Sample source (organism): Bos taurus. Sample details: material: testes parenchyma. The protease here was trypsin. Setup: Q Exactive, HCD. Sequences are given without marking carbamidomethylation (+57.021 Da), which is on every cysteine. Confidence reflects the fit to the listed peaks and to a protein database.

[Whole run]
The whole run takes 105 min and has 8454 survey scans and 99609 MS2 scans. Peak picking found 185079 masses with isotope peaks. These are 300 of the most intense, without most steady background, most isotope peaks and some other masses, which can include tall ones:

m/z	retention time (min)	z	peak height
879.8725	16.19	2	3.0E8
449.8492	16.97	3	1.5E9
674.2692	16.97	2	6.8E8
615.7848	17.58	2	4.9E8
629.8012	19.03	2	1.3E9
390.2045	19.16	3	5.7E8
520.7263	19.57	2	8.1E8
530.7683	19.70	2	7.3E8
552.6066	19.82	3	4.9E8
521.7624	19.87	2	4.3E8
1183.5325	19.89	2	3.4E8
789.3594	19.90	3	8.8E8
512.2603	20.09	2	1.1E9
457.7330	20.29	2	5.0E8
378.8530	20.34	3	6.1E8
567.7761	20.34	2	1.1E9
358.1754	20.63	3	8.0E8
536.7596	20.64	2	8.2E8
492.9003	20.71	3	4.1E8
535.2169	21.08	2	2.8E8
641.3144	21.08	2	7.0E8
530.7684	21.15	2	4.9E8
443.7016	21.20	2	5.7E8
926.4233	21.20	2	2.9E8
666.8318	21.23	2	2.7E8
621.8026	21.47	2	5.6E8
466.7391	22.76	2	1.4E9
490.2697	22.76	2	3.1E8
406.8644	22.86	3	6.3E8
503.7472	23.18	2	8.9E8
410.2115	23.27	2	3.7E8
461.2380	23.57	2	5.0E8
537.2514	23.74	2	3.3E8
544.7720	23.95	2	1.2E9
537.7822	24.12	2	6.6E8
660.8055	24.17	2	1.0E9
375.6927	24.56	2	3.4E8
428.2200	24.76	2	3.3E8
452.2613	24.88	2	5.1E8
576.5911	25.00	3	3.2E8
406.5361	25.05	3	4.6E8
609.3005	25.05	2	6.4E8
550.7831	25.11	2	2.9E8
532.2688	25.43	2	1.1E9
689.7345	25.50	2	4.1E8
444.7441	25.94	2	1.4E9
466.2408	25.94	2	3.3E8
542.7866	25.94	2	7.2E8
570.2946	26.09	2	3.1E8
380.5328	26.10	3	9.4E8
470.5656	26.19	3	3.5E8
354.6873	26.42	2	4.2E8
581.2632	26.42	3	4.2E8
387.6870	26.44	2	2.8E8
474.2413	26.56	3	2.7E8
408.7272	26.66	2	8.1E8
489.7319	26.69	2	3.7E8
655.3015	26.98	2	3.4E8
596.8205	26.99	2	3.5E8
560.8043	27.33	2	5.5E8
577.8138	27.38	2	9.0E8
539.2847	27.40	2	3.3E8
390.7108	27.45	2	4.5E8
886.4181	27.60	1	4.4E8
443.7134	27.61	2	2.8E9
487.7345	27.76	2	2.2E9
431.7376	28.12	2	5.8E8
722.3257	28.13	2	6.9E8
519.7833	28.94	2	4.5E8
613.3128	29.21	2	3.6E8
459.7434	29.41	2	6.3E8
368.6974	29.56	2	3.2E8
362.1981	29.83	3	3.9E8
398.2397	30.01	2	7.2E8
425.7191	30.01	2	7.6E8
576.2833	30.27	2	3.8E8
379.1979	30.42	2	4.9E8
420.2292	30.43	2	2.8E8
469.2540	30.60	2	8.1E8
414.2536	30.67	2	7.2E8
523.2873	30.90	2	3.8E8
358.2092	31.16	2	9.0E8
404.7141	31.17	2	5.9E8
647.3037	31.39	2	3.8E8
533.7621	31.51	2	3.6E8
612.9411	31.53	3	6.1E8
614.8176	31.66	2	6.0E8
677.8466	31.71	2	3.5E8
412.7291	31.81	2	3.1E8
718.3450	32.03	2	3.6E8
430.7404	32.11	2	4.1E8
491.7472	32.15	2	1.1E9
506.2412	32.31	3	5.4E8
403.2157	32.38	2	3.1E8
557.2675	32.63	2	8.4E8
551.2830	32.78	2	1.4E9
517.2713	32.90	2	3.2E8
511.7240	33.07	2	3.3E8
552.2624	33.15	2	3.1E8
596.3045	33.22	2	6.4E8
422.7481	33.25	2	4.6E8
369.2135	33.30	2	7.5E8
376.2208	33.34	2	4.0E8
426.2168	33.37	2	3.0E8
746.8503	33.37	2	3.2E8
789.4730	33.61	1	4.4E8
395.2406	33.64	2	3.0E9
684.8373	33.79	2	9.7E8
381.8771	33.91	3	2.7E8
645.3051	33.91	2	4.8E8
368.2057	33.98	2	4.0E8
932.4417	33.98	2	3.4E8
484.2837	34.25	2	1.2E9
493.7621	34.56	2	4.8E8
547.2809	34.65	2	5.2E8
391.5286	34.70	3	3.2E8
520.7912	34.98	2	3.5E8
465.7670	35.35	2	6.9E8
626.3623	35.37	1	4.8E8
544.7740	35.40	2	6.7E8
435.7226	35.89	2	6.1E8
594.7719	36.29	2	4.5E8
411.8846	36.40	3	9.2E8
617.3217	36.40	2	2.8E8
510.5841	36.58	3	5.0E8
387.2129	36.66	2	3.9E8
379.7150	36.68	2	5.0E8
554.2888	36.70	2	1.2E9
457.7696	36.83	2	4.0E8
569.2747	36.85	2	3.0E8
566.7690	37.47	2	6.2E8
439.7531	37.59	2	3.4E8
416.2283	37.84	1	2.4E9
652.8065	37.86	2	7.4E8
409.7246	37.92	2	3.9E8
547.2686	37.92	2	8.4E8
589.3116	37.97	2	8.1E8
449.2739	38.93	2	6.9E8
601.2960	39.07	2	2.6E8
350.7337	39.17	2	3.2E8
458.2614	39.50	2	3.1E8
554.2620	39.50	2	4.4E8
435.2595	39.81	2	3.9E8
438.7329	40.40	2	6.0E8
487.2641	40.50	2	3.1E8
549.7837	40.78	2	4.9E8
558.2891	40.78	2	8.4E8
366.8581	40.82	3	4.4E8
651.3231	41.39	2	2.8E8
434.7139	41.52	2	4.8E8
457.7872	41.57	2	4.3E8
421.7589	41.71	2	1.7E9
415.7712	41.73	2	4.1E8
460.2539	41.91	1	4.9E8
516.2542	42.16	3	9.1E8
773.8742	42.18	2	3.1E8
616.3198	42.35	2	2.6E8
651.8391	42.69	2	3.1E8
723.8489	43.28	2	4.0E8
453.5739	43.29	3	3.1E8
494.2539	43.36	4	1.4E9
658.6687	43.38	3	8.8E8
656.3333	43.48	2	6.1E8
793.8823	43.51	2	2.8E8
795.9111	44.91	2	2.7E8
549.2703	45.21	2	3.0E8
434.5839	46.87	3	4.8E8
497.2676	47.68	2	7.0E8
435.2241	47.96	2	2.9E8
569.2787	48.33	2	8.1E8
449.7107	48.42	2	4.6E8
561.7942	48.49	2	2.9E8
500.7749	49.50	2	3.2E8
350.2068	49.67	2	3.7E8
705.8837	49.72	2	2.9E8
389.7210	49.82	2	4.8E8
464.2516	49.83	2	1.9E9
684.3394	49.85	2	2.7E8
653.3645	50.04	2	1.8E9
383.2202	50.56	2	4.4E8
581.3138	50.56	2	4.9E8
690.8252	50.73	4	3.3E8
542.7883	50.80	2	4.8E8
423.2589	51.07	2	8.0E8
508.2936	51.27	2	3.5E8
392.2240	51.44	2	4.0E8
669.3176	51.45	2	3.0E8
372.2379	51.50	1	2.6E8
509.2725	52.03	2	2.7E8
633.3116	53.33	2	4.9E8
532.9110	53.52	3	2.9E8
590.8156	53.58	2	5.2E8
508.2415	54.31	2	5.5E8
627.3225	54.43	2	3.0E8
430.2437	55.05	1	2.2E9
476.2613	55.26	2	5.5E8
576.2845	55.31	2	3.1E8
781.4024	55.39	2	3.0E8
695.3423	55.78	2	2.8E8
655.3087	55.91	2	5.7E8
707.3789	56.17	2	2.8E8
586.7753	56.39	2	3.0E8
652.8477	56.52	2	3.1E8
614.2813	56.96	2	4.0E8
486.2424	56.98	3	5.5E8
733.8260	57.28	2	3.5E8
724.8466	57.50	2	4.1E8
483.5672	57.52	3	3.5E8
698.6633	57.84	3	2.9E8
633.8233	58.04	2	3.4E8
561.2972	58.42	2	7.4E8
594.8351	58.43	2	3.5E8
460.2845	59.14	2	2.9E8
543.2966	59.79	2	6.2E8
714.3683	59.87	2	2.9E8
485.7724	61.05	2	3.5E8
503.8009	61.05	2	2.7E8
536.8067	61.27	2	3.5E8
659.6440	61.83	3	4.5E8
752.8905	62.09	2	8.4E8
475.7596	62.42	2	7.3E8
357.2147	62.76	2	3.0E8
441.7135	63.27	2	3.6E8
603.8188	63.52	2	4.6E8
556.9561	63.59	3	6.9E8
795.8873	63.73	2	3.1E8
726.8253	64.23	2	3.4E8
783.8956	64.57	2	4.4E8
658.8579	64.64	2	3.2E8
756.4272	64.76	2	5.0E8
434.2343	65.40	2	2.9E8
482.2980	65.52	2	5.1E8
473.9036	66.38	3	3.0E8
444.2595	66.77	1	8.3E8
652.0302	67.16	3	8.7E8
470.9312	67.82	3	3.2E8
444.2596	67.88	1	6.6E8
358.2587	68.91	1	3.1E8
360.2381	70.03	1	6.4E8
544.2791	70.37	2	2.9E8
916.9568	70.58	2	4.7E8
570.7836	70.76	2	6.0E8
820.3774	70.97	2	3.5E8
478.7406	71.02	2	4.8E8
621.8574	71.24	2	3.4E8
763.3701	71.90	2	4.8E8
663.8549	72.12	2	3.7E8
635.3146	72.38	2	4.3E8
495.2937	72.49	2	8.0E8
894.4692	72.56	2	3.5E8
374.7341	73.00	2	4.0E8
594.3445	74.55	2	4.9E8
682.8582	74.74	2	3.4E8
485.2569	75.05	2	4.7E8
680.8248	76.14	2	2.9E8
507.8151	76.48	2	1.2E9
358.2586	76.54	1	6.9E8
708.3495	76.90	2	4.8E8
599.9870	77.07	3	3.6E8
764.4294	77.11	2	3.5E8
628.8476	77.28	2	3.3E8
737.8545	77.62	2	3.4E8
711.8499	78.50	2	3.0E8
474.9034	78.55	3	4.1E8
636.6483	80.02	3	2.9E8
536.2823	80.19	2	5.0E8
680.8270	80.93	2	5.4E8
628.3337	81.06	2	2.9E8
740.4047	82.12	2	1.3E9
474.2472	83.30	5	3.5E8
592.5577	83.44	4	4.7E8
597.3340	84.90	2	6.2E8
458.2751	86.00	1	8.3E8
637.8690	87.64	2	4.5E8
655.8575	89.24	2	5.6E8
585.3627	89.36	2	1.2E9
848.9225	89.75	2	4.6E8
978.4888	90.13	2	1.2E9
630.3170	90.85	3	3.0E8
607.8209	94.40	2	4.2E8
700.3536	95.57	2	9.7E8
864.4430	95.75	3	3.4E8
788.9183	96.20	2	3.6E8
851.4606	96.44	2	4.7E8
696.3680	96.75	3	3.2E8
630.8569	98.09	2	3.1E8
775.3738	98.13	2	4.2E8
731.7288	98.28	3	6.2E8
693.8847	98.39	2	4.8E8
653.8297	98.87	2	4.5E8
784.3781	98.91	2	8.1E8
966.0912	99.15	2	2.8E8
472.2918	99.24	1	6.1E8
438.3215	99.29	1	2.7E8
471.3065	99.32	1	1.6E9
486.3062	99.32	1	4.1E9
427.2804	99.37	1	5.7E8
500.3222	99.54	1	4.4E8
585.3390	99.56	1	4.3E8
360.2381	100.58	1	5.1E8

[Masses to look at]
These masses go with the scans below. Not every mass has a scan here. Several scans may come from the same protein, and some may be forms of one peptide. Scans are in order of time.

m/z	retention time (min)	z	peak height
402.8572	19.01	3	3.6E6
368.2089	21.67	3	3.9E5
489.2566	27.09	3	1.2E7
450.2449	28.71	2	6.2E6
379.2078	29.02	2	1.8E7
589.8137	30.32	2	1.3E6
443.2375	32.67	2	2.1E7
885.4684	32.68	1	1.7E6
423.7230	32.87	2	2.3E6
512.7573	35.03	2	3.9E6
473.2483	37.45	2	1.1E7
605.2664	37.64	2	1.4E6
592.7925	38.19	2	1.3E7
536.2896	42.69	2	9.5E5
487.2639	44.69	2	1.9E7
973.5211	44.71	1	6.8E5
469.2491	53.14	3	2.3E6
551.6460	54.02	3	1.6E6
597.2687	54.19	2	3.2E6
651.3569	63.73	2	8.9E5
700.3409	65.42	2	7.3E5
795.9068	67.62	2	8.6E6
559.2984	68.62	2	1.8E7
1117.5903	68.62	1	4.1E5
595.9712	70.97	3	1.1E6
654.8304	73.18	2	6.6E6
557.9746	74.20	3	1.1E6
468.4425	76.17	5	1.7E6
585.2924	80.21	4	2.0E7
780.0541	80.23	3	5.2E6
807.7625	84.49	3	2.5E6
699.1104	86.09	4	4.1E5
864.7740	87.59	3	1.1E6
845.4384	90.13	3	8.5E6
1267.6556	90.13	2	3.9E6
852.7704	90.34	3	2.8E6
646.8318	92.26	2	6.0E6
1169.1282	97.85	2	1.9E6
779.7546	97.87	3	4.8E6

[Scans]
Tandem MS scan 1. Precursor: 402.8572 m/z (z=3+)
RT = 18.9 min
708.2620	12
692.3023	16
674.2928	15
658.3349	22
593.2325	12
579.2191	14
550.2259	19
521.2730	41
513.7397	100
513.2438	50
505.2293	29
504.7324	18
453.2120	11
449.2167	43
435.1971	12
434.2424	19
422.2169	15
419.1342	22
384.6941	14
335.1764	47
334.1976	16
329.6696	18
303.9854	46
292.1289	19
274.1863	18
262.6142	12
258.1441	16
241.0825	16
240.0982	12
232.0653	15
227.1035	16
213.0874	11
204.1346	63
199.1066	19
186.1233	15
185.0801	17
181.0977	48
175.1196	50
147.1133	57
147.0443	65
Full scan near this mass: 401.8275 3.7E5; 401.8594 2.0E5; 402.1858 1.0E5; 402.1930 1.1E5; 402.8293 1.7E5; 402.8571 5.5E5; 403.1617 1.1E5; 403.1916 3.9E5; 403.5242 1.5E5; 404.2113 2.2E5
Top hit: YQEQHSVMGK
Confidence: very strong
Other contenders: none
Protein: Peroxisomal biogenesis factor 19 (PEX19, Q3SZD1)
Fragment assignments: 147.11 -> y1; 186.12 -> y2-H2O; 204.13 -> y2; 292.13 -> b2; 329.67 -> y6²⁺; 335.18 -> y3; 384.69 -> y7-H2O²⁺; 434.24 -> y4; 449.22 -> y8-H2O²⁺; 513.24 -> y9-H2O²⁺; 513.74 -> y9-NH3²⁺; 521.27 -> y5; 658.33 -> y6

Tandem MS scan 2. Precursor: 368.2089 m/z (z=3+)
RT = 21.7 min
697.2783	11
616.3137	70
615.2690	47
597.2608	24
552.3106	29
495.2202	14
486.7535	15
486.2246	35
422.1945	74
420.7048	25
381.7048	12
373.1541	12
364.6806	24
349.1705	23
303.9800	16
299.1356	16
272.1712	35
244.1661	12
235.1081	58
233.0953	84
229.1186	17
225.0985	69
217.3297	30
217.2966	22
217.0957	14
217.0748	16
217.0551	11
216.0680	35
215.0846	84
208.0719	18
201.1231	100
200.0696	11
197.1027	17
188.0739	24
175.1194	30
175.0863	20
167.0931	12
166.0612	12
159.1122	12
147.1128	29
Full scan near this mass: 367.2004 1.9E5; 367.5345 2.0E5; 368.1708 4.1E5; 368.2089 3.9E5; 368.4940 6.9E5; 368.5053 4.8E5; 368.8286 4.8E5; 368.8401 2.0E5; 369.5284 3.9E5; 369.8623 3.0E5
Top hit: no confident match

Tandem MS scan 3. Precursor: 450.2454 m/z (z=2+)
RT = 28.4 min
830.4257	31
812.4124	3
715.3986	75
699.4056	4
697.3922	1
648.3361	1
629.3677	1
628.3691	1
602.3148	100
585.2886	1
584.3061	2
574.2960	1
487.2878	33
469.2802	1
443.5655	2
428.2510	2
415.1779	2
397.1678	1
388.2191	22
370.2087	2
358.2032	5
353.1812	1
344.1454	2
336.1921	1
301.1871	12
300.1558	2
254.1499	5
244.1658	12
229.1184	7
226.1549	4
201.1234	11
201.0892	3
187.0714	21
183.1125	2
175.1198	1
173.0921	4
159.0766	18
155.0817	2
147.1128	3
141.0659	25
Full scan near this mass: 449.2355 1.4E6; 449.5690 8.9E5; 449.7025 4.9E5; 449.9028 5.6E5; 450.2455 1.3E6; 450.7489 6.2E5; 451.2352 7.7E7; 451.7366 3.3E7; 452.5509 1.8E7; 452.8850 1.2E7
Top hit: AEASLPSPK
Confidence: strong
Other contenders: none
Protein: AHNAK nucleoprotein (AHNAK, A0A3Q1NE82)
Fragment assignments: 147.11 -> y1; 173.09 -> a2; 201.09 -> b2; 226.15 -> y2-H2O; 244.17 -> y2; 428.25 -> y4; 628.37 -> y6; 699.41 -> y7

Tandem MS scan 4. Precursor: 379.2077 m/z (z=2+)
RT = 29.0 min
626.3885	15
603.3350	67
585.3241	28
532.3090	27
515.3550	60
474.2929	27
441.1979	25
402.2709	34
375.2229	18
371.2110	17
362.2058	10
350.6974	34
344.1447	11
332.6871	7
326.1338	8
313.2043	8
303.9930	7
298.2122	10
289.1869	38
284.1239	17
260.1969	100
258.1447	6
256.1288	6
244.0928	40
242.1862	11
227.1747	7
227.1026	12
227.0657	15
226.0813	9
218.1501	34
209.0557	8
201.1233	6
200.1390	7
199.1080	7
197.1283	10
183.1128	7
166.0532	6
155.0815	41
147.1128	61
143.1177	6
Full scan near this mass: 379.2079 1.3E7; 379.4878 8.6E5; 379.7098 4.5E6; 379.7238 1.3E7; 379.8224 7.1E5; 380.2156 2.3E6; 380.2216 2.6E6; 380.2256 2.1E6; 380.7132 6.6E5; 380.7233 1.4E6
Top hit: GPEVDIK
Confidence: weak
Other contenders: GPEVDLK, weak
Mass alone cannot separate the I and L versions.
Protein: AHNAK nucleoprotein (AHNAK, A0A3Q1NE82)
Fragment assignments under the best match: 147.11 -> y1; 155.08 -> b2; 199.11 -> int. PE-CO; 227.10 -> int. PE; 242.19 -> y2-H2O; 256.13 -> a3; 260.20 -> y2; 284.12 -> b3; 326.13 -> int. EVD-H2O; 344.14 -> int. EVD; 350.70 -> y6²⁺; 375.22 -> y3; 441.20 -> int. PEVD; 474.29 -> y4; 585.32 -> y5-H2O; 603.34 -> y5

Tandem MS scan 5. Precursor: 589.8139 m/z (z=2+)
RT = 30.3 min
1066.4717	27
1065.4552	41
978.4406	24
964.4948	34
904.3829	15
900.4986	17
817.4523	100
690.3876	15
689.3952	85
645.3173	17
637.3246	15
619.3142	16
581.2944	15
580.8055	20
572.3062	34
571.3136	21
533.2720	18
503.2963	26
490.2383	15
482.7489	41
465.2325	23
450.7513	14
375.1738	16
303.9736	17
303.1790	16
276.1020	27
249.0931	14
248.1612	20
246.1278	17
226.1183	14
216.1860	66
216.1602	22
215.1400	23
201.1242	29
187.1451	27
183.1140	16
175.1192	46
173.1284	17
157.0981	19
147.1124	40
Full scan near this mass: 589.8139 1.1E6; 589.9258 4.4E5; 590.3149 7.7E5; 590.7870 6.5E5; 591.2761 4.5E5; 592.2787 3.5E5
Top hit: LTM(ox)QVSSLQR
Confidence: very strong
Other contenders: none
Protein: Protein DEK (DEK, A0AAA9TCH1)
Fragment assignments: 173.13 -> int. SL-CO; 175.12 -> y1; 183.11 -> int. SL-H2O; 187.15 -> a2; 201.12 -> int. SL; 215.14 -> b2; 249.09 -> int. TM(ox); 276.10 -> int. M(ox)Q; 303.18 -> y2; 375.17 -> int. M(ox)QV; 450.75 -> y8-CH4SO²⁺; 482.75 -> y8²⁺; 490.24 -> b4; 503.30 -> y4; 533.27 -> y9²⁺; 580.81 -> p-H2O²⁺; 581.29 -> p-NH3²⁺; 689.40 -> y6; 817.45 -> y7; 900.50 -> y8-CH4SO; 964.49 -> y8

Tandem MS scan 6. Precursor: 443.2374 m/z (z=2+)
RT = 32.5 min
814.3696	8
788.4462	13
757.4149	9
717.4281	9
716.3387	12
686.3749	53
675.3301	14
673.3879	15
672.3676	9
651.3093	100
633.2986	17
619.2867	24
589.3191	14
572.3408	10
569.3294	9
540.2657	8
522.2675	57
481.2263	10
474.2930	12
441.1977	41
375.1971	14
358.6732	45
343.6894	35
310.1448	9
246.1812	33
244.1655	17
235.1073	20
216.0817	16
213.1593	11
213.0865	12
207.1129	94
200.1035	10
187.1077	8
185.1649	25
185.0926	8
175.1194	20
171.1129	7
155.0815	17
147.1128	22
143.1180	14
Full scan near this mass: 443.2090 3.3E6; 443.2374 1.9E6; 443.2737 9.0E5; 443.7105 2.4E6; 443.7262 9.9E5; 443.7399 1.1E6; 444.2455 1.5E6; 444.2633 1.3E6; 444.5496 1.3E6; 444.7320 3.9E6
Top hit: GAAPDIDVK
Confidence: very strong
Other contenders: none
Protein: AHNAK nucleoprotein (AHNAK, A0A3Q1NE82)
Fragment assignments: 147.11 -> y1; 200.10 -> b3; 246.18 -> y2; 343.69 -> y6²⁺; 441.20 -> int. PDID; 474.29 -> y4; 540.27 -> int. PDIDV; 589.32 -> y5; 686.37 -> y6; 757.41 -> y7

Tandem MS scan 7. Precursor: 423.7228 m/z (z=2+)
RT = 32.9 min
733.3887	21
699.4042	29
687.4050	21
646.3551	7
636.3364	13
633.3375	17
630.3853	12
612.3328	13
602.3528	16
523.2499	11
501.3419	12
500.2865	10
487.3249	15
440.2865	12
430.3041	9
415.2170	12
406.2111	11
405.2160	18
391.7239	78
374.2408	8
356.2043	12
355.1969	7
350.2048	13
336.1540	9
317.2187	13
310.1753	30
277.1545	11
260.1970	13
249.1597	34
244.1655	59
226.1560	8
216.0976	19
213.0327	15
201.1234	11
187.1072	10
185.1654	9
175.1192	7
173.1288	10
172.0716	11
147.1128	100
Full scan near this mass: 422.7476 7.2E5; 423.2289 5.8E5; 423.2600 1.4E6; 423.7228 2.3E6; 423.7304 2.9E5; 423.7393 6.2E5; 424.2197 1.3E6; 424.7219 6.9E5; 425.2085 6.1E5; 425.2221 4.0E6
Top hit: M(ox)PDINIK
Confidence: very strong
Other contenders: none
Protein: AHNAK nucleoprotein (AHNAK, A0A3Q1NE82)
Fragment assignments: 147.11 -> y1; 244.17 -> y4²⁺; 260.20 -> y2; 350.20 -> y6²⁺; 374.24 -> y3; 391.72 -> p-CH4SO²⁺; 487.32 -> y4; 523.25 -> b5-CH4SO; 602.35 -> y5; 636.34 -> b6-CH4SO; 699.40 -> y6

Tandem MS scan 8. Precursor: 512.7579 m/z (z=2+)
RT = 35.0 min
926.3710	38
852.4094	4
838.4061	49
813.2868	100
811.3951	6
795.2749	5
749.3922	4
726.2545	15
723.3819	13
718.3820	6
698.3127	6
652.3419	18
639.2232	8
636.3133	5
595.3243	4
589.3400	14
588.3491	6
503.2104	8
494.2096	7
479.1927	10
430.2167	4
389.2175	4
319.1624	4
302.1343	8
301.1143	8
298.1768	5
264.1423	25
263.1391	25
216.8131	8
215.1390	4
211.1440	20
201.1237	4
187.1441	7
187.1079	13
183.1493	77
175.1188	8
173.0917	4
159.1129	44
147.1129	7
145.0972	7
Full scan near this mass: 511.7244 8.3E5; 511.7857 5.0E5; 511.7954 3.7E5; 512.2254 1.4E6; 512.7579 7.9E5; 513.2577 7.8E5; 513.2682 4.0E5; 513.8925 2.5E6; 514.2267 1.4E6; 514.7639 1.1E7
Top hit: SVDAGSLGYR
Confidence: very strong
Other contenders: none
Protein: Heat shock protein 75 kDa, mitochondrial (TRAP1, Q2TBI4)
Fragment assignments: 159.11 -> a2; 175.12 -> y1; 187.11 -> b2; 302.13 -> b3; 595.32 -> y5; 652.34 -> y6; 723.38 -> y7; 838.41 -> y8

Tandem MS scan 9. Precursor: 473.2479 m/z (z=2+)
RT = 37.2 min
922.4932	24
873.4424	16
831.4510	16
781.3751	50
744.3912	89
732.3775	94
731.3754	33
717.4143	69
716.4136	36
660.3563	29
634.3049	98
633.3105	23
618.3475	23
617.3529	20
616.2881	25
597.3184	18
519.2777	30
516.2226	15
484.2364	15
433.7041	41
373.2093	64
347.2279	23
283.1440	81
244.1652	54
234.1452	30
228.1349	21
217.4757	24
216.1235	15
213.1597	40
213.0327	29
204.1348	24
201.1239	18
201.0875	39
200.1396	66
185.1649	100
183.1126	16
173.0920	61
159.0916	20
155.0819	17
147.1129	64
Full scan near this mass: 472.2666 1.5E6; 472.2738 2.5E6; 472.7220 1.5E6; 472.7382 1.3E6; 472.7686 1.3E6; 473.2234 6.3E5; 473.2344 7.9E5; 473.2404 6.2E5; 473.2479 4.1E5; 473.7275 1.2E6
Top hit: GDLDTSIPK
Confidence: strong
Other contenders: none
Protein: AHNAK nucleoprotein (AHNAK, A0A3Q1NE82)
Fragment assignments: 147.11 -> y1; 244.17 -> y2; 660.36 -> y6; 781.38 -> b8-H2O

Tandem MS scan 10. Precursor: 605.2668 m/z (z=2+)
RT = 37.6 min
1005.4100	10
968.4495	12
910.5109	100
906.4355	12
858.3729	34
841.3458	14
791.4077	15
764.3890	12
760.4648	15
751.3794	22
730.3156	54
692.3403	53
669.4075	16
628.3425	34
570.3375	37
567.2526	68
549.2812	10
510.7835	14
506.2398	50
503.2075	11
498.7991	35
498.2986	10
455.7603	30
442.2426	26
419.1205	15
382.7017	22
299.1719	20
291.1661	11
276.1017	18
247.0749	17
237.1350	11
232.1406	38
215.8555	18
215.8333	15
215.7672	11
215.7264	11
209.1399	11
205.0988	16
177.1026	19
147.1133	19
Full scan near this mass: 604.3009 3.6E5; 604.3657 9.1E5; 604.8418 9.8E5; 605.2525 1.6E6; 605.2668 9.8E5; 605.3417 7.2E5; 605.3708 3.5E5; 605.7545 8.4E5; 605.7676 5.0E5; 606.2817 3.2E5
Top hit: GDMDVSVPSM(ox)R
Confidence: strong
Other contenders: none
Protein: AHNAK nucleoprotein (AHNAK, A0A3Q1NE82)
Fragment assignments: 276.10 -> a3; 419.12 -> b4; 442.24 -> y4-CH4SO; 506.24 -> y4; 628.34 -> y6-CH4SO; 692.34 -> y6; 791.41 -> y7; 906.44 -> y8
Apparently also in the isolation window: GFM(ox)QYGYDGR (2+), giving 205.10 -> b2; 232.14 -> y2; 567.25 -> y5; 730.32 -> y6; 858.37 -> y7; 1005.41 -> y8

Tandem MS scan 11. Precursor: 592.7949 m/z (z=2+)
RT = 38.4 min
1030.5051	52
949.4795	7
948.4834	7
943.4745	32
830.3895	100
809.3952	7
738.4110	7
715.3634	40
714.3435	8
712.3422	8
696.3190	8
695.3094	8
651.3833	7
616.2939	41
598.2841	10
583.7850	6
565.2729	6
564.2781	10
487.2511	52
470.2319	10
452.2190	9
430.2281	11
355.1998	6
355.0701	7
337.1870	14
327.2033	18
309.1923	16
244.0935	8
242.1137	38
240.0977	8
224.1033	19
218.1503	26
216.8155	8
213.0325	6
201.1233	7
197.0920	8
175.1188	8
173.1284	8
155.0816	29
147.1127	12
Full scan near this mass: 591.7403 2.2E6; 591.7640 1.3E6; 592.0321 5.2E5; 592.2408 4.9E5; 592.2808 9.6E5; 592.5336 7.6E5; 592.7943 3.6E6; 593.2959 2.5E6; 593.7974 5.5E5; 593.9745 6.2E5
Top hit: GPSLDVEGPDAK
Confidence: very strong
Other contenders: none
Protein: AHNAK nucleoprotein (AHNAK, A0A3Q1NE82)
Fragment assignments: 147.11 -> y1; 155.08 -> b2; 201.12 -> y2-NH3; 218.15 -> y2; 224.10 -> b3-H2O; 242.11 -> b3; 327.20 -> a4; 337.19 -> b4-H2O; 355.20 -> b4; 430.23 -> y4; 452.22 -> b5-H2O; 487.25 -> y5; 564.28 -> y11²⁺; 583.79 -> p-H2O²⁺; 598.28 -> y6-H2O; 616.29 -> y6; 715.36 -> y7; 830.39 -> y8; 943.47 -> y9; 1030.51 -> y10

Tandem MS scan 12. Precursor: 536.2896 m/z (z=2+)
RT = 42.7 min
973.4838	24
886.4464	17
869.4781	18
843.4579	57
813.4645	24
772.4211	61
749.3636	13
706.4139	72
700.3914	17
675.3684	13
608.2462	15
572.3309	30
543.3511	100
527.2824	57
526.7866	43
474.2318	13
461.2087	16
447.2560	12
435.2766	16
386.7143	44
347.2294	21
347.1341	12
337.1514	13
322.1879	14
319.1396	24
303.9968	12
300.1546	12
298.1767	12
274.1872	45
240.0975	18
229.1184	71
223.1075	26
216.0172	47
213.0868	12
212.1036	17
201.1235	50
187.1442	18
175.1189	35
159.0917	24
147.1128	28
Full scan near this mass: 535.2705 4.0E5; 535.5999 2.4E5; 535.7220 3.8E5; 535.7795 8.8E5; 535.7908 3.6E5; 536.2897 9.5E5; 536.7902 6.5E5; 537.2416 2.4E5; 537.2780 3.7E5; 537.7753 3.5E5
Top hit: VEAPDISVGGK
Confidence: very strong
Other contenders: none
Protein: AHNAK nucleoprotein (AHNAK, A0A3Q1NE82)
Fragment assignments: 147.11 -> y1; 201.12 -> a2; 229.12 -> b2; 300.15 -> b3; 386.71 -> y8²⁺; 447.26 -> y5; 527.28 -> p-H2O²⁺; 675.37 -> y7; 772.42 -> y8; 843.46 -> y9

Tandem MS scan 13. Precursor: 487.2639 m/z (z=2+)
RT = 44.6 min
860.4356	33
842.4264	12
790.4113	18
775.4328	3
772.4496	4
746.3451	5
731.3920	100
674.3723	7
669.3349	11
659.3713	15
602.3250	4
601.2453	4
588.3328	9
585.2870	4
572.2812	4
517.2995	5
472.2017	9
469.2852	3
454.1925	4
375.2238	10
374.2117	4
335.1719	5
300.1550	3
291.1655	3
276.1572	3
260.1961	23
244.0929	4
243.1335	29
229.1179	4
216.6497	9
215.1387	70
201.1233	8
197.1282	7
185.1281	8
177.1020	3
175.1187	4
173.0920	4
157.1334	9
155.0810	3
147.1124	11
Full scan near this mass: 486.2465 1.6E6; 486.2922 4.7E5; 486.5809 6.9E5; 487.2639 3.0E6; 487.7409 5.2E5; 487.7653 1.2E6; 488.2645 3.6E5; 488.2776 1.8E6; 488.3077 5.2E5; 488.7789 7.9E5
Top hit: LEGGELDLK
Confidence: very strong
Other contenders: none
Protein: AHNAK nucleoprotein (AHNAK, A0A3Q1NE82)
Fragment assignments: 147.11 -> y1; 201.12 -> int. LD-CO; 215.14 -> a2; 229.12 -> int. LD; 243.13 -> b2; 244.09 -> int. EGG; 260.20 -> y2; 300.16 -> b3; 375.22 -> y3; 674.37 -> y6; 731.39 -> y7; 842.43 -> y8-H2O; 860.44 -> y8

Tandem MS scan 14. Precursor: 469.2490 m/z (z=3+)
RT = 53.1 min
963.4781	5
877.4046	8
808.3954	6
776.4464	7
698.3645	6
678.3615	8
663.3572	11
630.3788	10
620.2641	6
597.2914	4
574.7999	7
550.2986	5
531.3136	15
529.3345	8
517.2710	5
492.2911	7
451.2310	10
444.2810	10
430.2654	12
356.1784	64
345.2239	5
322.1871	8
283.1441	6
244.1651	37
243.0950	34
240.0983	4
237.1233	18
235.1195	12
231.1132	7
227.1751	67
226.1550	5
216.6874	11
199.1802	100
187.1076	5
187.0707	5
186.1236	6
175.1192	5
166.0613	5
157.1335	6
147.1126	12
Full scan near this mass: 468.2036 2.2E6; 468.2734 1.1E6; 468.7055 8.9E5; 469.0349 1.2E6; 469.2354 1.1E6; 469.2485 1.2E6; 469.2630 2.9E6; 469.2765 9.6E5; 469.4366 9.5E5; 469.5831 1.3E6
Top hit: GSLGKGDFDVSVPK
Confidence: strong
Other contenders: none
Protein: AHNAK nucleoprotein (AHNAK, A0A3Q1NE82)
Fragment assignments: 147.11 -> y1; 226.16 -> y2-H2O; 244.17 -> y2; 430.27 -> y4; 529.33 -> y5; 574.80 -> y11²⁺; 877.40 -> b9; 963.48 -> y9

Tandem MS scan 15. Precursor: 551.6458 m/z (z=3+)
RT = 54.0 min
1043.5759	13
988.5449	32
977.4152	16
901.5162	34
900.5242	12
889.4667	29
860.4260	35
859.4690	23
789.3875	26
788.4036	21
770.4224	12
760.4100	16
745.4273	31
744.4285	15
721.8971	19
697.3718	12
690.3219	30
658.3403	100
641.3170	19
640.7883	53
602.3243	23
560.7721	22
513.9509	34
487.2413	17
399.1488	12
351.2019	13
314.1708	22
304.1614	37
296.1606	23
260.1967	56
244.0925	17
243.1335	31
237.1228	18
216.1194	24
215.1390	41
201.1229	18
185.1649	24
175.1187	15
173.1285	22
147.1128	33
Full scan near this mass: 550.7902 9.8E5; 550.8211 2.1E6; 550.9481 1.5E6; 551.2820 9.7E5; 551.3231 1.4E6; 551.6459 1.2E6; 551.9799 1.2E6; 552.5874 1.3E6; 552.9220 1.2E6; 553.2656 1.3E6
Top hit: LPTGQISGPEIKGDLK
Confidence: strong
Other contenders: none
Protein: AHNAK nucleoprotein (AHNAK, A0A3Q1NE82)
Fragment assignments: 147.11 -> y1; 260.20 -> y2; 351.20 -> b4-H2O; 513.95 -> y15³⁺; 697.37 -> b14²⁺; 721.90 -> y14²⁺; 770.42 -> y15²⁺; 1043.58 -> y10

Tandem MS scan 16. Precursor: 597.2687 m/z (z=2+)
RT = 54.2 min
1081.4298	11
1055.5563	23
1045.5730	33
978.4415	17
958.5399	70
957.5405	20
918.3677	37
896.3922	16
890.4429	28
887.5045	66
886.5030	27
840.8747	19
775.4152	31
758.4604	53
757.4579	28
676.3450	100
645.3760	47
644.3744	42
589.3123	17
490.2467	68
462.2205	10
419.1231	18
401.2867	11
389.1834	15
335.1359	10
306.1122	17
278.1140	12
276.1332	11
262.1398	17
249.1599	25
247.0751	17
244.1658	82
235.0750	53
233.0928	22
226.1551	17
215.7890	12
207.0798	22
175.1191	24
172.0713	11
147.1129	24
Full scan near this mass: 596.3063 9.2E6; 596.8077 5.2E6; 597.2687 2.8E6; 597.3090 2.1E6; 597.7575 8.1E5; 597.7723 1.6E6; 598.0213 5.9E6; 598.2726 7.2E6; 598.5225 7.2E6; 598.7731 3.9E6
Against scan 10, this peptide measures about 16.00 Da lighter. Recurring here: that scan's b4. Moved by the same mass: scan 10's y4 to 490.25, y6 to 676.35, y7 to 775.42, y8 to 890.44.
Top hit: GDMDVSVPSMR
Confidence: very strong
Other contenders: none
Protein: AHNAK nucleoprotein (AHNAK, A0A3Q1NE82)
Fragment assignments: 175.12 -> y1; 419.12 -> b4; 490.25 -> y4; 589.31 -> y5; 676.35 -> y6; 775.42 -> y7; 890.44 -> y8
Apparently also in the isolation window: M(ox)SAEINEIIR (2+), giving 235.08 -> b2; 306.11 -> b3; 401.29 -> y3; 644.37 -> y5; 757.46 -> y6; 886.50 -> y7; 957.54 -> y8

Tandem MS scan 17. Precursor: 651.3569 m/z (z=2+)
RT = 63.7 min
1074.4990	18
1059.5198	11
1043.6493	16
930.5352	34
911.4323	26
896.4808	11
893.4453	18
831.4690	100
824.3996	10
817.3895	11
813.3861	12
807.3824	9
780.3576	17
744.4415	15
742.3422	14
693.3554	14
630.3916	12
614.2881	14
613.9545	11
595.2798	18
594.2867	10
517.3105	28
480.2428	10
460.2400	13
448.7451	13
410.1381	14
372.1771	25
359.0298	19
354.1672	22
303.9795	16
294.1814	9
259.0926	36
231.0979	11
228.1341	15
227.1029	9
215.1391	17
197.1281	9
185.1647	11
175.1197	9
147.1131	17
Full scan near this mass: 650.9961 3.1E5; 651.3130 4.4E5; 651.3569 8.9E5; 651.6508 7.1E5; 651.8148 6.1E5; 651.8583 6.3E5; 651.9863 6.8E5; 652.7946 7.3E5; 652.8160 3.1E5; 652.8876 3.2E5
Top hit: EELVSNLGTIAR
Confidence: very strong
Other contenders: none
Protein: Heat shock protein 75 kDa, mitochondrial (TRAP1, Q2TBI4)
Fragment assignments: 175.12 -> y1; 197.13 -> int. TI-H2O; 215.14 -> int. TI; 228.13 -> int. NL; 231.10 -> a2; 259.09 -> b2; 354.17 -> b3-H2O; 372.18 -> b3; 517.31 -> y5; 630.39 -> y6; 744.44 -> y7; 831.47 -> y8; 930.54 -> y9

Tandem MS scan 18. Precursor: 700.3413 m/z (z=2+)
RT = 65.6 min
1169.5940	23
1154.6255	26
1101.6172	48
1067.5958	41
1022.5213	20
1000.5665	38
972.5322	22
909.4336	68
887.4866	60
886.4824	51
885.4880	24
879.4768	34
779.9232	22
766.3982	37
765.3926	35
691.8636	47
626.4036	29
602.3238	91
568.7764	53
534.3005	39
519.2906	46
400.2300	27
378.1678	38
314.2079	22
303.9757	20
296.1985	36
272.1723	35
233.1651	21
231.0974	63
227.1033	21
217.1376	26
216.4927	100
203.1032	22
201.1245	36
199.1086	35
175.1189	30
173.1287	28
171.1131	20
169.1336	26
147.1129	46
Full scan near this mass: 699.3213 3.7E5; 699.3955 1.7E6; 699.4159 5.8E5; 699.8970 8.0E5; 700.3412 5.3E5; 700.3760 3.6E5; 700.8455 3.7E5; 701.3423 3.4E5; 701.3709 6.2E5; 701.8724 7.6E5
Top hit: TEFISSTDPFQK
Confidence: strong
Other contenders: none
Protein: Coiled-coil domain containing 134 (CCDC134, E1BFW1)
Fragment assignments: 147.11 -> y1; 203.10 -> a2; 231.10 -> b2; 378.17 -> b3; 519.29 -> y4; 909.43 -> y8; 1022.52 -> y9; 1169.59 -> y10

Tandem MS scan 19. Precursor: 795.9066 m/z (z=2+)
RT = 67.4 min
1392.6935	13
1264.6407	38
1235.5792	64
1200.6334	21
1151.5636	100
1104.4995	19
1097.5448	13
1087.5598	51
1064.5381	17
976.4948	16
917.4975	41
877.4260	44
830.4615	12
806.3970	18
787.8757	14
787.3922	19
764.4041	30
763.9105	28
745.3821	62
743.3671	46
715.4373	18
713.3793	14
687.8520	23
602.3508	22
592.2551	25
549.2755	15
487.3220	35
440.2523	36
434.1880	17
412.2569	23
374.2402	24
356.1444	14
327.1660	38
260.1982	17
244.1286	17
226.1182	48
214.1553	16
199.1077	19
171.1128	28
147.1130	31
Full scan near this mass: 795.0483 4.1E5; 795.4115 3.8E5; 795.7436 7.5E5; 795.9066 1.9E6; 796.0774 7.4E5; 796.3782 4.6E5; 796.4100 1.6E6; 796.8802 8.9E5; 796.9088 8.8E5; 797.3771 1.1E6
Top hit: TPQISM(ox)SDIDLNLK
Confidence: very strong
Other contenders: none
Protein: AHNAK nucleoprotein (AHNAK, A0A3Q1NE82)
Fragment assignments: 147.11 -> y1; 171.11 -> a2; 199.11 -> b2; 226.12 -> int. PQ; 260.20 -> y2; 327.17 -> b3; 374.24 -> y3; 412.26 -> a4; 440.25 -> b4; 487.32 -> y4; 602.35 -> y5; 687.85 -> y12-H2O²⁺; 713.38 -> y13-CH4SO²⁺; 715.44 -> y6; 745.38 -> y13²⁺; 763.91 -> p-CH4SO²⁺; 787.39 -> p-NH3²⁺; 830.46 -> y7; 917.50 -> y8; 1064.54 -> y9; 1087.56 -> y10-CH4SO; 1104.50 -> b10; 1151.56 -> y10; 1264.64 -> y11; 1392.69 -> y12

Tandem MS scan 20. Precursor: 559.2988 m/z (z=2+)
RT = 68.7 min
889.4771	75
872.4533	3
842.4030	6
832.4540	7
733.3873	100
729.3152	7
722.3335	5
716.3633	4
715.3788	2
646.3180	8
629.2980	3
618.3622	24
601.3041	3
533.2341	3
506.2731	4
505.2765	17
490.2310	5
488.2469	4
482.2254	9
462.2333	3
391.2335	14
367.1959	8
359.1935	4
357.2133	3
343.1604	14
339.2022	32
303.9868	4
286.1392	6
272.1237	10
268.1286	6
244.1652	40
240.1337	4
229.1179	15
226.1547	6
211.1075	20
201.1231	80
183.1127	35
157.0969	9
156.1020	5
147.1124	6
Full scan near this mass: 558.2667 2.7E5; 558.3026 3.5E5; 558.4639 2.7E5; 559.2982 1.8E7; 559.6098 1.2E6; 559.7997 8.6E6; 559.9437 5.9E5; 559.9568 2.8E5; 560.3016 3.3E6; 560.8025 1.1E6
Top hit: EVGVDINFPK
Confidence: very strong
Other contenders: none
Protein: AHNAK nucleoprotein (AHNAK, A0A3Q1NE82)
Fragment assignments: 147.11 -> y1; 157.10 -> int. VG; 201.12 -> a2; 211.11 -> b2-H2O; 226.15 -> y2-H2O; 229.12 -> b2; 244.17 -> y2; 268.13 -> b3-H2O; 272.12 -> int. GVD; 286.14 -> b3; 343.16 -> int. DIN; 367.20 -> y6²⁺; 391.23 -> y3; 482.23 -> b5-H2O; 488.25 -> y4-NH3; 490.23 -> int. DINF; 505.28 -> y4; 618.36 -> y5; 715.38 -> y6-H2O; 716.36 -> y6-NH3; 733.39 -> y6; 832.45 -> y7; 872.45 -> y8-NH3; 889.48 -> y8

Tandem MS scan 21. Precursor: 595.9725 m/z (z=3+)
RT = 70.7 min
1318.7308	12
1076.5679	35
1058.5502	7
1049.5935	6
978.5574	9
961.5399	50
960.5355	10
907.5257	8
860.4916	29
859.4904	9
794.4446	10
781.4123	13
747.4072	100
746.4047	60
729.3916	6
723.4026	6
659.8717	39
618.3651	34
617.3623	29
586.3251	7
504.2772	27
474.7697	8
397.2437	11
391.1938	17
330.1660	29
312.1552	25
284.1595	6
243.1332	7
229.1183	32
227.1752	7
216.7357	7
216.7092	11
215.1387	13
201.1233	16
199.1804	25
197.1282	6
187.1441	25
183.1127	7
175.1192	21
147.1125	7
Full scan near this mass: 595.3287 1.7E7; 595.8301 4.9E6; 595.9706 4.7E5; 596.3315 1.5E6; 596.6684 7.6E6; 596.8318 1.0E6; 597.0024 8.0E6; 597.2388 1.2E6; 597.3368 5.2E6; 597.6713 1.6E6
Top hit: no peptide assigned
Seems to contain ions of: IDTIEIITDR (2+), giving 175.12 -> y1; 229.12 -> b2; 330.17 -> b3; 391.19 -> y3; 504.28 -> y4; 617.36 -> y5; 746.40 -> y6; 859.49 -> y7; 960.54 -> y8

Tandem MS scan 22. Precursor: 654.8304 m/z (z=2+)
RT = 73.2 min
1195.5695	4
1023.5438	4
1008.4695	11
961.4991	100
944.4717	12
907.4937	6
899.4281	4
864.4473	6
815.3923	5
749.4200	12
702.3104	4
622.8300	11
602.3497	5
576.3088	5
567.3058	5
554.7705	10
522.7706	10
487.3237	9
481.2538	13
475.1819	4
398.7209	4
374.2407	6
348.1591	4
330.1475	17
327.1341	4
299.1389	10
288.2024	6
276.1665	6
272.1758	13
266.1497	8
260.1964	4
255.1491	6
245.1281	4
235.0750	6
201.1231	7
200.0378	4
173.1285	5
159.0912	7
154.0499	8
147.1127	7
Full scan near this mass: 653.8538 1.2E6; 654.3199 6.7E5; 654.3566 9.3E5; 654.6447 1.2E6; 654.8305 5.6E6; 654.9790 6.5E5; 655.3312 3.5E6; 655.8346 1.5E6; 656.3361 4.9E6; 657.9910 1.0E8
Top hit: ISM(ox)PDFDLNLK
Confidence: very strong
Other contenders: none
Protein: AHNAK nucleoprotein (AHNAK, A0A3Q1NE82)
Fragment assignments: 147.11 -> y1; 173.13 -> a2; 201.12 -> b2; 235.08 -> int. SM(ox); 260.20 -> y2; 330.15 -> b3-H2O; 348.16 -> b3; 374.24 -> y3; 475.18 -> int. PDFD; 481.25 -> y8²⁺; 487.32 -> y4; 522.77 -> y9-CH4SO²⁺; 554.77 -> y9²⁺; 602.35 -> y5; 622.83 -> p-CH4SO²⁺; 702.31 -> int. PDFDLN; 749.42 -> y6; 864.45 -> y7; 944.47 -> y8-NH3; 961.50 -> y8; 1195.57 -> y10

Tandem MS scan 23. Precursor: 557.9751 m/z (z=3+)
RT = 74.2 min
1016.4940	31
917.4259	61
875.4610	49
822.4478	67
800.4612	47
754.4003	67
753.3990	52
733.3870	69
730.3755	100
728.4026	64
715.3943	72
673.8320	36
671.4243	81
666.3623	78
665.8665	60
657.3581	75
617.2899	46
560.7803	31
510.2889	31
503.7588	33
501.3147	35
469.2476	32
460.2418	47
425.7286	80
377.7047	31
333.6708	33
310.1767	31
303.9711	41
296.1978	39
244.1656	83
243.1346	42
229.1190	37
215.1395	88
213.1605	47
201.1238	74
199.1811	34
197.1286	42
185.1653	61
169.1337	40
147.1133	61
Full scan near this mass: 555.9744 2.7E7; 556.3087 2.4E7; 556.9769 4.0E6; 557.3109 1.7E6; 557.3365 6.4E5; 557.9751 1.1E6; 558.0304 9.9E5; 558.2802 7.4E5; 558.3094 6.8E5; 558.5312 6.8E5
Compared with scan 20, this peptide measures about 554.32 Da heavier. The peaks in common include that scan's y1, y2 and y6.
Top hit: ELVGREVGVDINFPK
Confidence: strong
Other contenders: none
Protein: AHNAK nucleoprotein (AHNAK, A0A3Q1NE82)
Fragment assignments: 147.11 -> y1; 215.14 -> a2; 243.13 -> b2; 244.17 -> y2; 665.87 -> y12²⁺; 666.36 -> b6-H2O; 715.39 -> y13²⁺; 733.39 -> y6; 754.40 -> b14-H2O²⁺; 822.45 -> b8-H2O

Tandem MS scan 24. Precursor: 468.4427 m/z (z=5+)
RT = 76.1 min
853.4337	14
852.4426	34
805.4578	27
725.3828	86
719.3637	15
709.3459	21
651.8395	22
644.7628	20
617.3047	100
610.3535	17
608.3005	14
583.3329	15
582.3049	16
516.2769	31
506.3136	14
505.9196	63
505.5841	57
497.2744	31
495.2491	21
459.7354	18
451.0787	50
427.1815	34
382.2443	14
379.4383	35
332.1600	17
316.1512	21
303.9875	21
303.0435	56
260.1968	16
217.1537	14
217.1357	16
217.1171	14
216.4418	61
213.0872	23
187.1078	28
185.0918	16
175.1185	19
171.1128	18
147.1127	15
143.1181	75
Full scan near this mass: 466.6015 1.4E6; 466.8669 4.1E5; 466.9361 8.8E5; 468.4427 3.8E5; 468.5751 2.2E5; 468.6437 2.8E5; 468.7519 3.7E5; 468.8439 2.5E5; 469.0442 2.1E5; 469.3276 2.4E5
Top hit: GPKVDIDVPDVDVHGPDWHLK
Confidence: very strong
Other contenders: none
Protein: AHNAK nucleoprotein (AHNAK, A0A3Q1NE82)
Fragment assignments: 147.11 -> y1; 260.20 -> y2; 382.24 -> b4; 427.18 -> int. DVPD; 495.25 -> y8²⁺; 497.27 -> b5; 505.58 -> y13³⁺; 505.92 -> y13³⁺ 13C; 583.33 -> y4; 610.35 -> b6; 617.30 -> b12-NH3²⁺; 651.84 -> y11²⁺; 709.35 -> y12²⁺; 725.38 -> b7; 852.44 -> y7

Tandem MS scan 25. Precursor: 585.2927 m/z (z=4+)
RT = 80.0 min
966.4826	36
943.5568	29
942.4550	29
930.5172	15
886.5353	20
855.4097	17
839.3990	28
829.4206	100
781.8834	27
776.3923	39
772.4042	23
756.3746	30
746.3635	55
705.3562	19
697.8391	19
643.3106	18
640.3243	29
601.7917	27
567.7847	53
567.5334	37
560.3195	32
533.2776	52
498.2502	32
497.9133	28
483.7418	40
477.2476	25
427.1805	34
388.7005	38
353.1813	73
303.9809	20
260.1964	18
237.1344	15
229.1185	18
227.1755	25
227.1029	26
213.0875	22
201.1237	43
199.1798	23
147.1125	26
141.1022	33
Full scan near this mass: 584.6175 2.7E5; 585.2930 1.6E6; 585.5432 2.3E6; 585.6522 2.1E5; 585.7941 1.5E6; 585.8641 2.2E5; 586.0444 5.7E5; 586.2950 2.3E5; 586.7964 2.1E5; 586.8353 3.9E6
Top hit: APEIHLDAPDVDVHGPDWNLK
Confidence: very strong
Other contenders: none
Protein: AHNAK nucleoprotein (AHNAK, A0A3Q1NE82)
Fragment assignments: 141.10 -> a2; 147.11 -> y1; 201.12 -> int. LD-CO; 213.09 -> int. PD; 227.10 -> int. PE; 229.12 -> int. LD; 237.13 -> int. VH; 260.20 -> y2; 388.70 -> b7²⁺; 427.18 -> int. PDVD; 477.25 -> int. PEIH; 483.74 -> y8²⁺; 497.91 -> y13³⁺; 498.25 -> y13³⁺ 13C; 533.28 -> y9²⁺; 560.32 -> y4; 567.53 -> y20⁴⁺; 567.78 -> y20⁴⁺ 13C; 640.32 -> y11²⁺; 643.31 -> y17³⁺; 697.84 -> y12²⁺; 705.36 -> int. PEIHLD; 746.36 -> y13²⁺; 756.37 -> y20³⁺; 772.40 -> y6; 776.39 -> b7; 781.88 -> y14²⁺; 829.42 -> y7; 839.40 -> y15²⁺; 966.48 -> y8

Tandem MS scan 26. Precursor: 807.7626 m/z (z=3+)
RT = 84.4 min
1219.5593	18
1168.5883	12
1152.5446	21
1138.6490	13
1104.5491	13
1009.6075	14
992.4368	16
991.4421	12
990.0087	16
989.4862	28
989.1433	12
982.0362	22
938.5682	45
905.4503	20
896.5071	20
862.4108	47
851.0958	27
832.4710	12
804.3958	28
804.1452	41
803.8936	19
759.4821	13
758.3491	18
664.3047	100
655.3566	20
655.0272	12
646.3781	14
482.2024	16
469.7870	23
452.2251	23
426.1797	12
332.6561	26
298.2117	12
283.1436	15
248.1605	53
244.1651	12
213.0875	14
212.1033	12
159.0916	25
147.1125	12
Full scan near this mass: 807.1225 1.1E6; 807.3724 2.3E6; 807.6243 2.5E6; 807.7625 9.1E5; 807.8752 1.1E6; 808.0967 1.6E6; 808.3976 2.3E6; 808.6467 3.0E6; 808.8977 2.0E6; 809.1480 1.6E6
Top hit: CPSVSVGAPDLSLEAPEGGIKLPK
Confidence: strong
Other contenders: none
Protein: AHNAK nucleoprotein (AHNAK, A0A3Q1NE82)
Fragment assignments: 147.11 -> y1; 244.17 -> y2; 426.18 -> b4-H2O; 469.79 -> y9²⁺; 758.35 -> b8; 832.47 -> y16²⁺; 896.51 -> y18²⁺; 938.57 -> y9; 1009.61 -> y10; 1138.65 -> y11; 1152.54 -> b12-H2O

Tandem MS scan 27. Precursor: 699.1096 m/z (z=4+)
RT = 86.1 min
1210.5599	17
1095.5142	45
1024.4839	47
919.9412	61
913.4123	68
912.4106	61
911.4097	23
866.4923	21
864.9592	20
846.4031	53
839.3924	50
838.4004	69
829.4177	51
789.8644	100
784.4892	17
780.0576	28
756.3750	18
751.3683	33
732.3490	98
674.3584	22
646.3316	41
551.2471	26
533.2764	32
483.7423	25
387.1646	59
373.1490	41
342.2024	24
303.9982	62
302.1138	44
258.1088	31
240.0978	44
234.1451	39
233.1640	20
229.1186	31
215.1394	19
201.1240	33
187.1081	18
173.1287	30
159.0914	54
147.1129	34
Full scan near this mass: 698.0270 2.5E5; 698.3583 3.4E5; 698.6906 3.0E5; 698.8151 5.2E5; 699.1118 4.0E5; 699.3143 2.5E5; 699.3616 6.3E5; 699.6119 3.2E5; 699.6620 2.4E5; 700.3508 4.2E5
Compared with scan 25, the neutral mass is about 455.27 Da heavier. Recurring here: scan 25's y1, y7, y8²⁺, y9²⁺, y15²⁺ and y20³⁺.
Top hit: VDIKAPEIHLDAPDVDVHGPDWNLK
Confidence: strong
Other contenders: none
Protein: AHNAK nucleoprotein (AHNAK, A0A3Q1NE82)
Fragment assignments: 147.11 -> y1; 159.09 -> immonium W; 187.11 -> a2; 483.74 -> y8²⁺; 533.28 -> y9²⁺; 756.38 -> y20³⁺; 780.06 -> y21³⁺; 829.42 -> y7; 839.39 -> y15²⁺; 866.49 -> b8
Apparently also in the isolation window: WDAWSSLGDMTK (2+), giving 302.11 -> b2; 373.15 -> b3; 551.25 -> y5; 751.37 -> y7; 838.40 -> y8; 1095.51 -> y10

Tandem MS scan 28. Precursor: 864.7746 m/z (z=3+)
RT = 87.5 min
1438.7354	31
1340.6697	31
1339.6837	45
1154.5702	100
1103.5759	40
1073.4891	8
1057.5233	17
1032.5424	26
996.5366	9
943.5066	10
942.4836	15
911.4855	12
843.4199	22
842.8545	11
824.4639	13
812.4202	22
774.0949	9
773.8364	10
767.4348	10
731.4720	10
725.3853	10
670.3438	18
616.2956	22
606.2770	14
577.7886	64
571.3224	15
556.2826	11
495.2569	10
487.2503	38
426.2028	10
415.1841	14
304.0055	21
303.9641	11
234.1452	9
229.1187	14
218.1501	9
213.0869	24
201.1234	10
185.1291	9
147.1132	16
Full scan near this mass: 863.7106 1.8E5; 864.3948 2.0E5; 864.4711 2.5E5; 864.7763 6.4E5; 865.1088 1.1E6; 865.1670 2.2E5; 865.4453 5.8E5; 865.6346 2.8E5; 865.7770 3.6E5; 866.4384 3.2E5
Top hit: ADIDISGPKVDIDVPDVNIEGPDAK
Confidence: very strong
Other contenders: none
Protein: AHNAK nucleoprotein (AHNAK, A0A3Q1NE82)
Fragment assignments: 147.11 -> y1; 201.12 -> y2-NH3; 213.09 -> int. PD; 218.15 -> y2; 229.12 -> int. DI; 415.18 -> b4; 487.25 -> y5; 556.28 -> b11²⁺; 577.79 -> y11²⁺; 616.30 -> y6; 670.34 -> b13²⁺; 843.42 -> y8; 942.48 -> y9; 996.54 -> b10; 1057.52 -> y10; 1154.57 -> y11; 1339.68 -> b13; 1438.74 -> b14

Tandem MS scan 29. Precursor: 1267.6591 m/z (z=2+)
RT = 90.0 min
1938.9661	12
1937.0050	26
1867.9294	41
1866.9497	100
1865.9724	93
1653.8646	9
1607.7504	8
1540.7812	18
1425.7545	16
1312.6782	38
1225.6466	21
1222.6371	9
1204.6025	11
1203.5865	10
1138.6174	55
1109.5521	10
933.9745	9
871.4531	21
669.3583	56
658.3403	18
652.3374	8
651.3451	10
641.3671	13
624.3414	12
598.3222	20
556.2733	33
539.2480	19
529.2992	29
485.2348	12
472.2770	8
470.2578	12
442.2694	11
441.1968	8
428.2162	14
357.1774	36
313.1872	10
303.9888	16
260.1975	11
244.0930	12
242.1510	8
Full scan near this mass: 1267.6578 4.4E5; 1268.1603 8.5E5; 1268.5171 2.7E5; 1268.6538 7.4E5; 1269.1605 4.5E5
Top hit: IGGEIQAPDLDISSPGINVEGPDIK
Confidence: very strong
Other contenders: none
Protein: AHNAK nucleoprotein (AHNAK, A0A3Q1NE82)
Fragment assignments: 242.15 -> int. IQ; 244.09 -> int. GGE; 260.20 -> y2; 313.19 -> int. IQA; 357.18 -> b4; 428.22 -> int. GEIQ; 441.20 -> int. PDLD; 442.27 -> a5; 470.26 -> b5; 472.28 -> y4; 529.30 -> y5; 598.32 -> b6; 641.37 -> a7; 651.35 -> b7-H2O; 652.34 -> b7-NH3; 658.34 -> y6; 669.36 -> b7; 871.45 -> y8; 1109.55 -> b11; 1138.62 -> y11; 1222.64 -> b12; 1225.65 -> y12; 1312.68 -> y13; 1425.75 -> y14; 1540.78 -> y15; 1653.86 -> y16; 1865.97 -> y18; 1937.01 -> y19

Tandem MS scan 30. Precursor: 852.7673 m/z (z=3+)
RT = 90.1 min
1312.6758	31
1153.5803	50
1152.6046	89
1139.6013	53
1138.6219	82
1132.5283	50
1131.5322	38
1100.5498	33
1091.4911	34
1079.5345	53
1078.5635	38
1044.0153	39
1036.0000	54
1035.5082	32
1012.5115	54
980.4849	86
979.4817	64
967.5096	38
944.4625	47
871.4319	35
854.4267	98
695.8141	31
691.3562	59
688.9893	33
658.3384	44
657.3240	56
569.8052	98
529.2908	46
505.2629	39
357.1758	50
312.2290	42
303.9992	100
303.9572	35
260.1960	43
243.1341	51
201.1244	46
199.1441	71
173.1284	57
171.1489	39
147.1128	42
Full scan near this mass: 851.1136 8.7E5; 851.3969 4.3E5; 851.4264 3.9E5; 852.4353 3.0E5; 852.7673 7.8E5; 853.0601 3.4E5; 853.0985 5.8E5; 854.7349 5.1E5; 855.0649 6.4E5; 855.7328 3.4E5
Top hit: IGGEIQAPDLDISSPGINVEGPDIK with a sodium ion in place of a proton (+21.982 Da) (unlocalised)
Confidence: weak
Other contenders: none
Protein: AHNAK nucleoprotein (AHNAK, A0A3Q1NE82), if the peptide is right
Fragment assignments: 147.11 -> y1; 260.20 -> y2; 357.18 -> b4; 529.29 -> y5; 569.81 -> y11²⁺; 658.34 -> y6; 854.43 -> y8-NH3; 944.46 -> y18²⁺; 967.51 -> y9-NH3; 1035.51 -> y20-NH3²⁺; 1044.02 -> y20²⁺; 1100.55 -> y21²⁺; 1131.53 -> b11; 1132.53 -> b11 13C; 1138.62 -> y11; 1312.68 -> y13

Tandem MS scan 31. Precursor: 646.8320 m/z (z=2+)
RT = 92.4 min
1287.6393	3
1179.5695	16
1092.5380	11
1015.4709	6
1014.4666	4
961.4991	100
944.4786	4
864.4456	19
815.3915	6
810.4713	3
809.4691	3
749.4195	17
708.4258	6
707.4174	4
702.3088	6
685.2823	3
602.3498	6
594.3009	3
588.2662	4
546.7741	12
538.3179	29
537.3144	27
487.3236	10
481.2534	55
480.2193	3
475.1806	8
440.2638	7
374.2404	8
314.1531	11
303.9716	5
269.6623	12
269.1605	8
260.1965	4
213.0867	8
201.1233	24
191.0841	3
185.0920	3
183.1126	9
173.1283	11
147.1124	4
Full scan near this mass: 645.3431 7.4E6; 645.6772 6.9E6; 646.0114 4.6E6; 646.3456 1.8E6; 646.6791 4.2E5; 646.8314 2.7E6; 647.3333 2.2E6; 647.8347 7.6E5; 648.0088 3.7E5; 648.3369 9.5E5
Against scan 22, the neutral mass is about 16.00 Da lighter. The peaks in common include scan 22's y2, y3, y4, y5, y6, y7, y8 and y8²⁺. Shifted by that mass, divided by the ion's charge: that scan's y9²⁺ to 546.77, y10 to 1179.57.
Top hit: ISMPDFDLNLK
Confidence: very strong
Other contenders: none
Protein: AHNAK nucleoprotein (AHNAK, A0A3Q1NE82)
Fragment assignments: 147.11 -> y1; 173.13 -> a2; 183.11 -> b2-H2O; 185.09 -> int. PD-CO; 201.12 -> b2; 213.09 -> int. PD; 260.20 -> y2; 314.15 -> b3-H2O; 374.24 -> y3; 475.18 -> int. PDFD; 481.25 -> y8²⁺; 487.32 -> y4; 546.77 -> y9²⁺; 588.27 -> int. PDFDL; 602.35 -> y5; 702.31 -> int. PDFDLN; 749.42 -> y6; 864.45 -> y7; 944.48 -> y8-NH3; 961.50 -> y8; 1092.54 -> y9; 1179.57 -> y10
Apparently also in the isolation window: DNHLLGTFDLTGIPPAPR (3+), giving 440.26 -> y4; 480.22 -> b4; 537.31 -> y5; 707.42 -> y7

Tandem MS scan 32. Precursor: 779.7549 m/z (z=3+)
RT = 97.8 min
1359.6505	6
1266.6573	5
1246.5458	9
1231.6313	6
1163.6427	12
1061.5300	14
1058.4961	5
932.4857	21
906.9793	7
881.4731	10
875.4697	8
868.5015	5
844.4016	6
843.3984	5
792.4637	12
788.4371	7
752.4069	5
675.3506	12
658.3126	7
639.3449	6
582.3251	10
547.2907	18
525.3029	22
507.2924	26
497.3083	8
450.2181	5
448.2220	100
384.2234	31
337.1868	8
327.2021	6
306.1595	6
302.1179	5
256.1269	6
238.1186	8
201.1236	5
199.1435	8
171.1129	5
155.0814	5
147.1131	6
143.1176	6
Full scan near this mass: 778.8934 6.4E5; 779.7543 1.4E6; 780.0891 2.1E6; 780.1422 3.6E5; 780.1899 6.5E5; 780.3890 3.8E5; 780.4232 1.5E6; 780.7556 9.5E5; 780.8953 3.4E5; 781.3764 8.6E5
Top hit: GPTVGLPGISVQGLEGSLQVPGM(ox)K
Confidence: very strong
Other contenders: none
Protein: AHNAK nucleoprotein (AHNAK, A0A3Q1NE82)
Fragment assignments: 143.12 -> int. GL-CO; 147.11 -> y1; 155.08 -> b2; 171.11 -> int. GL; 201.12 -> int. TV; 238.12 -> b3-H2O; 256.13 -> b3; 302.12 -> int. PGM(ox); 337.19 -> b4-H2O; 384.22 -> y4-CH4SO; 448.22 -> y4; 497.31 -> a6; 507.29 -> b6-H2O; 525.30 -> b6; 547.29 -> y5; 582.33 -> int. PGISVQ; 675.35 -> y6; 788.44 -> y7; 792.46 -> b9; 875.47 -> y8; 906.98 -> y18²⁺; 932.49 -> y9; 1061.53 -> y10; 1163.64 -> b13; 1231.63 -> y12

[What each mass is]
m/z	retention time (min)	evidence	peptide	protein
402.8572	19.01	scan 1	YQEQHSVMGK	PEX19
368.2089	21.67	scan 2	unassigned	-
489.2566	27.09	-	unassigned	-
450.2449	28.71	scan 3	AEASLPSPK	AHNAK
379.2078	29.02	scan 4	GPEVDIK (I or L uncertain)	AHNAK
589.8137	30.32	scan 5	LTM(ox)QVSSLQR	DEK
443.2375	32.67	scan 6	GAAPDIDVK	AHNAK
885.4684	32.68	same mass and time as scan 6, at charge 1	GAAPDIDVK	AHNAK
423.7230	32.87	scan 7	M(ox)PDINIK	AHNAK
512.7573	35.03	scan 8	SVDAGSLGYR	TRAP1
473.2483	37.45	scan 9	GDLDTSIPK	AHNAK
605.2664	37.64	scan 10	GDMDVSVPSM(ox)R	AHNAK
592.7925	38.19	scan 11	GPSLDVEGPDAK	AHNAK
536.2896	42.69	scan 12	VEAPDISVGGK	AHNAK
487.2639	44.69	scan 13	LEGGELDLK	AHNAK
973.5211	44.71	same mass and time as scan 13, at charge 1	LEGGELDLK	AHNAK
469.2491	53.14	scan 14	GSLGKGDFDVSVPK	AHNAK
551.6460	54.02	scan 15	LPTGQISGPEIKGDLK	AHNAK
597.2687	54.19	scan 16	GDMDVSVPSMR	AHNAK
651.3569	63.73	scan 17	EELVSNLGTIAR	TRAP1
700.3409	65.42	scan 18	TEFISSTDPFQK	CCDC134
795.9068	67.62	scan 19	TPQISM(ox)SDIDLNLK	AHNAK
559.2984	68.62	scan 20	EVGVDINFPK	AHNAK
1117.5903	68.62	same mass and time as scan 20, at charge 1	EVGVDINFPK	AHNAK
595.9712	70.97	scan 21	unassigned	-
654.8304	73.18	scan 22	ISM(ox)PDFDLNLK	AHNAK
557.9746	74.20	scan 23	ELVGREVGVDINFPK	AHNAK
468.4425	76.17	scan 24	GPKVDIDVPDVDVHGPDWHLK	AHNAK
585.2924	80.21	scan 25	APEIHLDAPDVDVHGPDWNLK	AHNAK
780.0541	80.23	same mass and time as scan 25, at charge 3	APEIHLDAPDVDVHGPDWNLK	AHNAK
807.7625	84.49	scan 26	CPSVSVGAPDLSLEAPEGGIKLPK	AHNAK
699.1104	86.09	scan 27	VDIKAPEIHLDAPDVDVHGPDWNLK	AHNAK
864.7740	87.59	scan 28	ADIDISGPKVDIDVPDVNIEGPDAK	AHNAK
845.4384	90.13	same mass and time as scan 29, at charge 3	IGGEIQAPDLDISSPGINVEGPDIK	AHNAK
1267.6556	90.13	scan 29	IGGEIQAPDLDISSPGINVEGPDIK	AHNAK
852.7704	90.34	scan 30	IGGEIQAPDLDISSPGINVEGPDIK + a sodium ion in place of a proton (+21.982 Da) (site open) (only a guess)	AHNAK, if the peptide is right
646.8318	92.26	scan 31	ISMPDFDLNLK	AHNAK
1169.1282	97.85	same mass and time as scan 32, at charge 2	GPTVGLPGISVQGLEGSLQVPGM(ox)K	AHNAK
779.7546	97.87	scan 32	GPTVGLPGISVQGLEGSLQVPGM(ox)K	AHNAK

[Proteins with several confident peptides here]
- Scans 3, 4, 6, 7, 9, 10, 11, 12, 13, 14, 15, 16, 19, 20, 22, 23, 24, 25, 26, 27, 28, 29, 31 and 32: 22 peptides of AHNAK nucleoprotein (AHNAK, A0A3Q1NE82). These scans cover residues 3245-3269, 3329-3335, 3377-3397, 3498-3504, 3957-3981, 4201-4211, 4258-4271, 4277-4285, 4602-4615, 4629-4640, 4679-4687, 4751-4761, 4848-4881, 5055-5065, 5124-5147, 5225-5248, 5263-5278, 5286-5294 and 5422-5436 of its 5640 residues. Scan 30 may belong here too.
- Scans 8 and 17: 2 peptides of Heat shock protein 75 kDa, mitochondrial (TRAP1, Q2TBI4). These scans cover residues 165-176 and 220-229 of its 703 residues.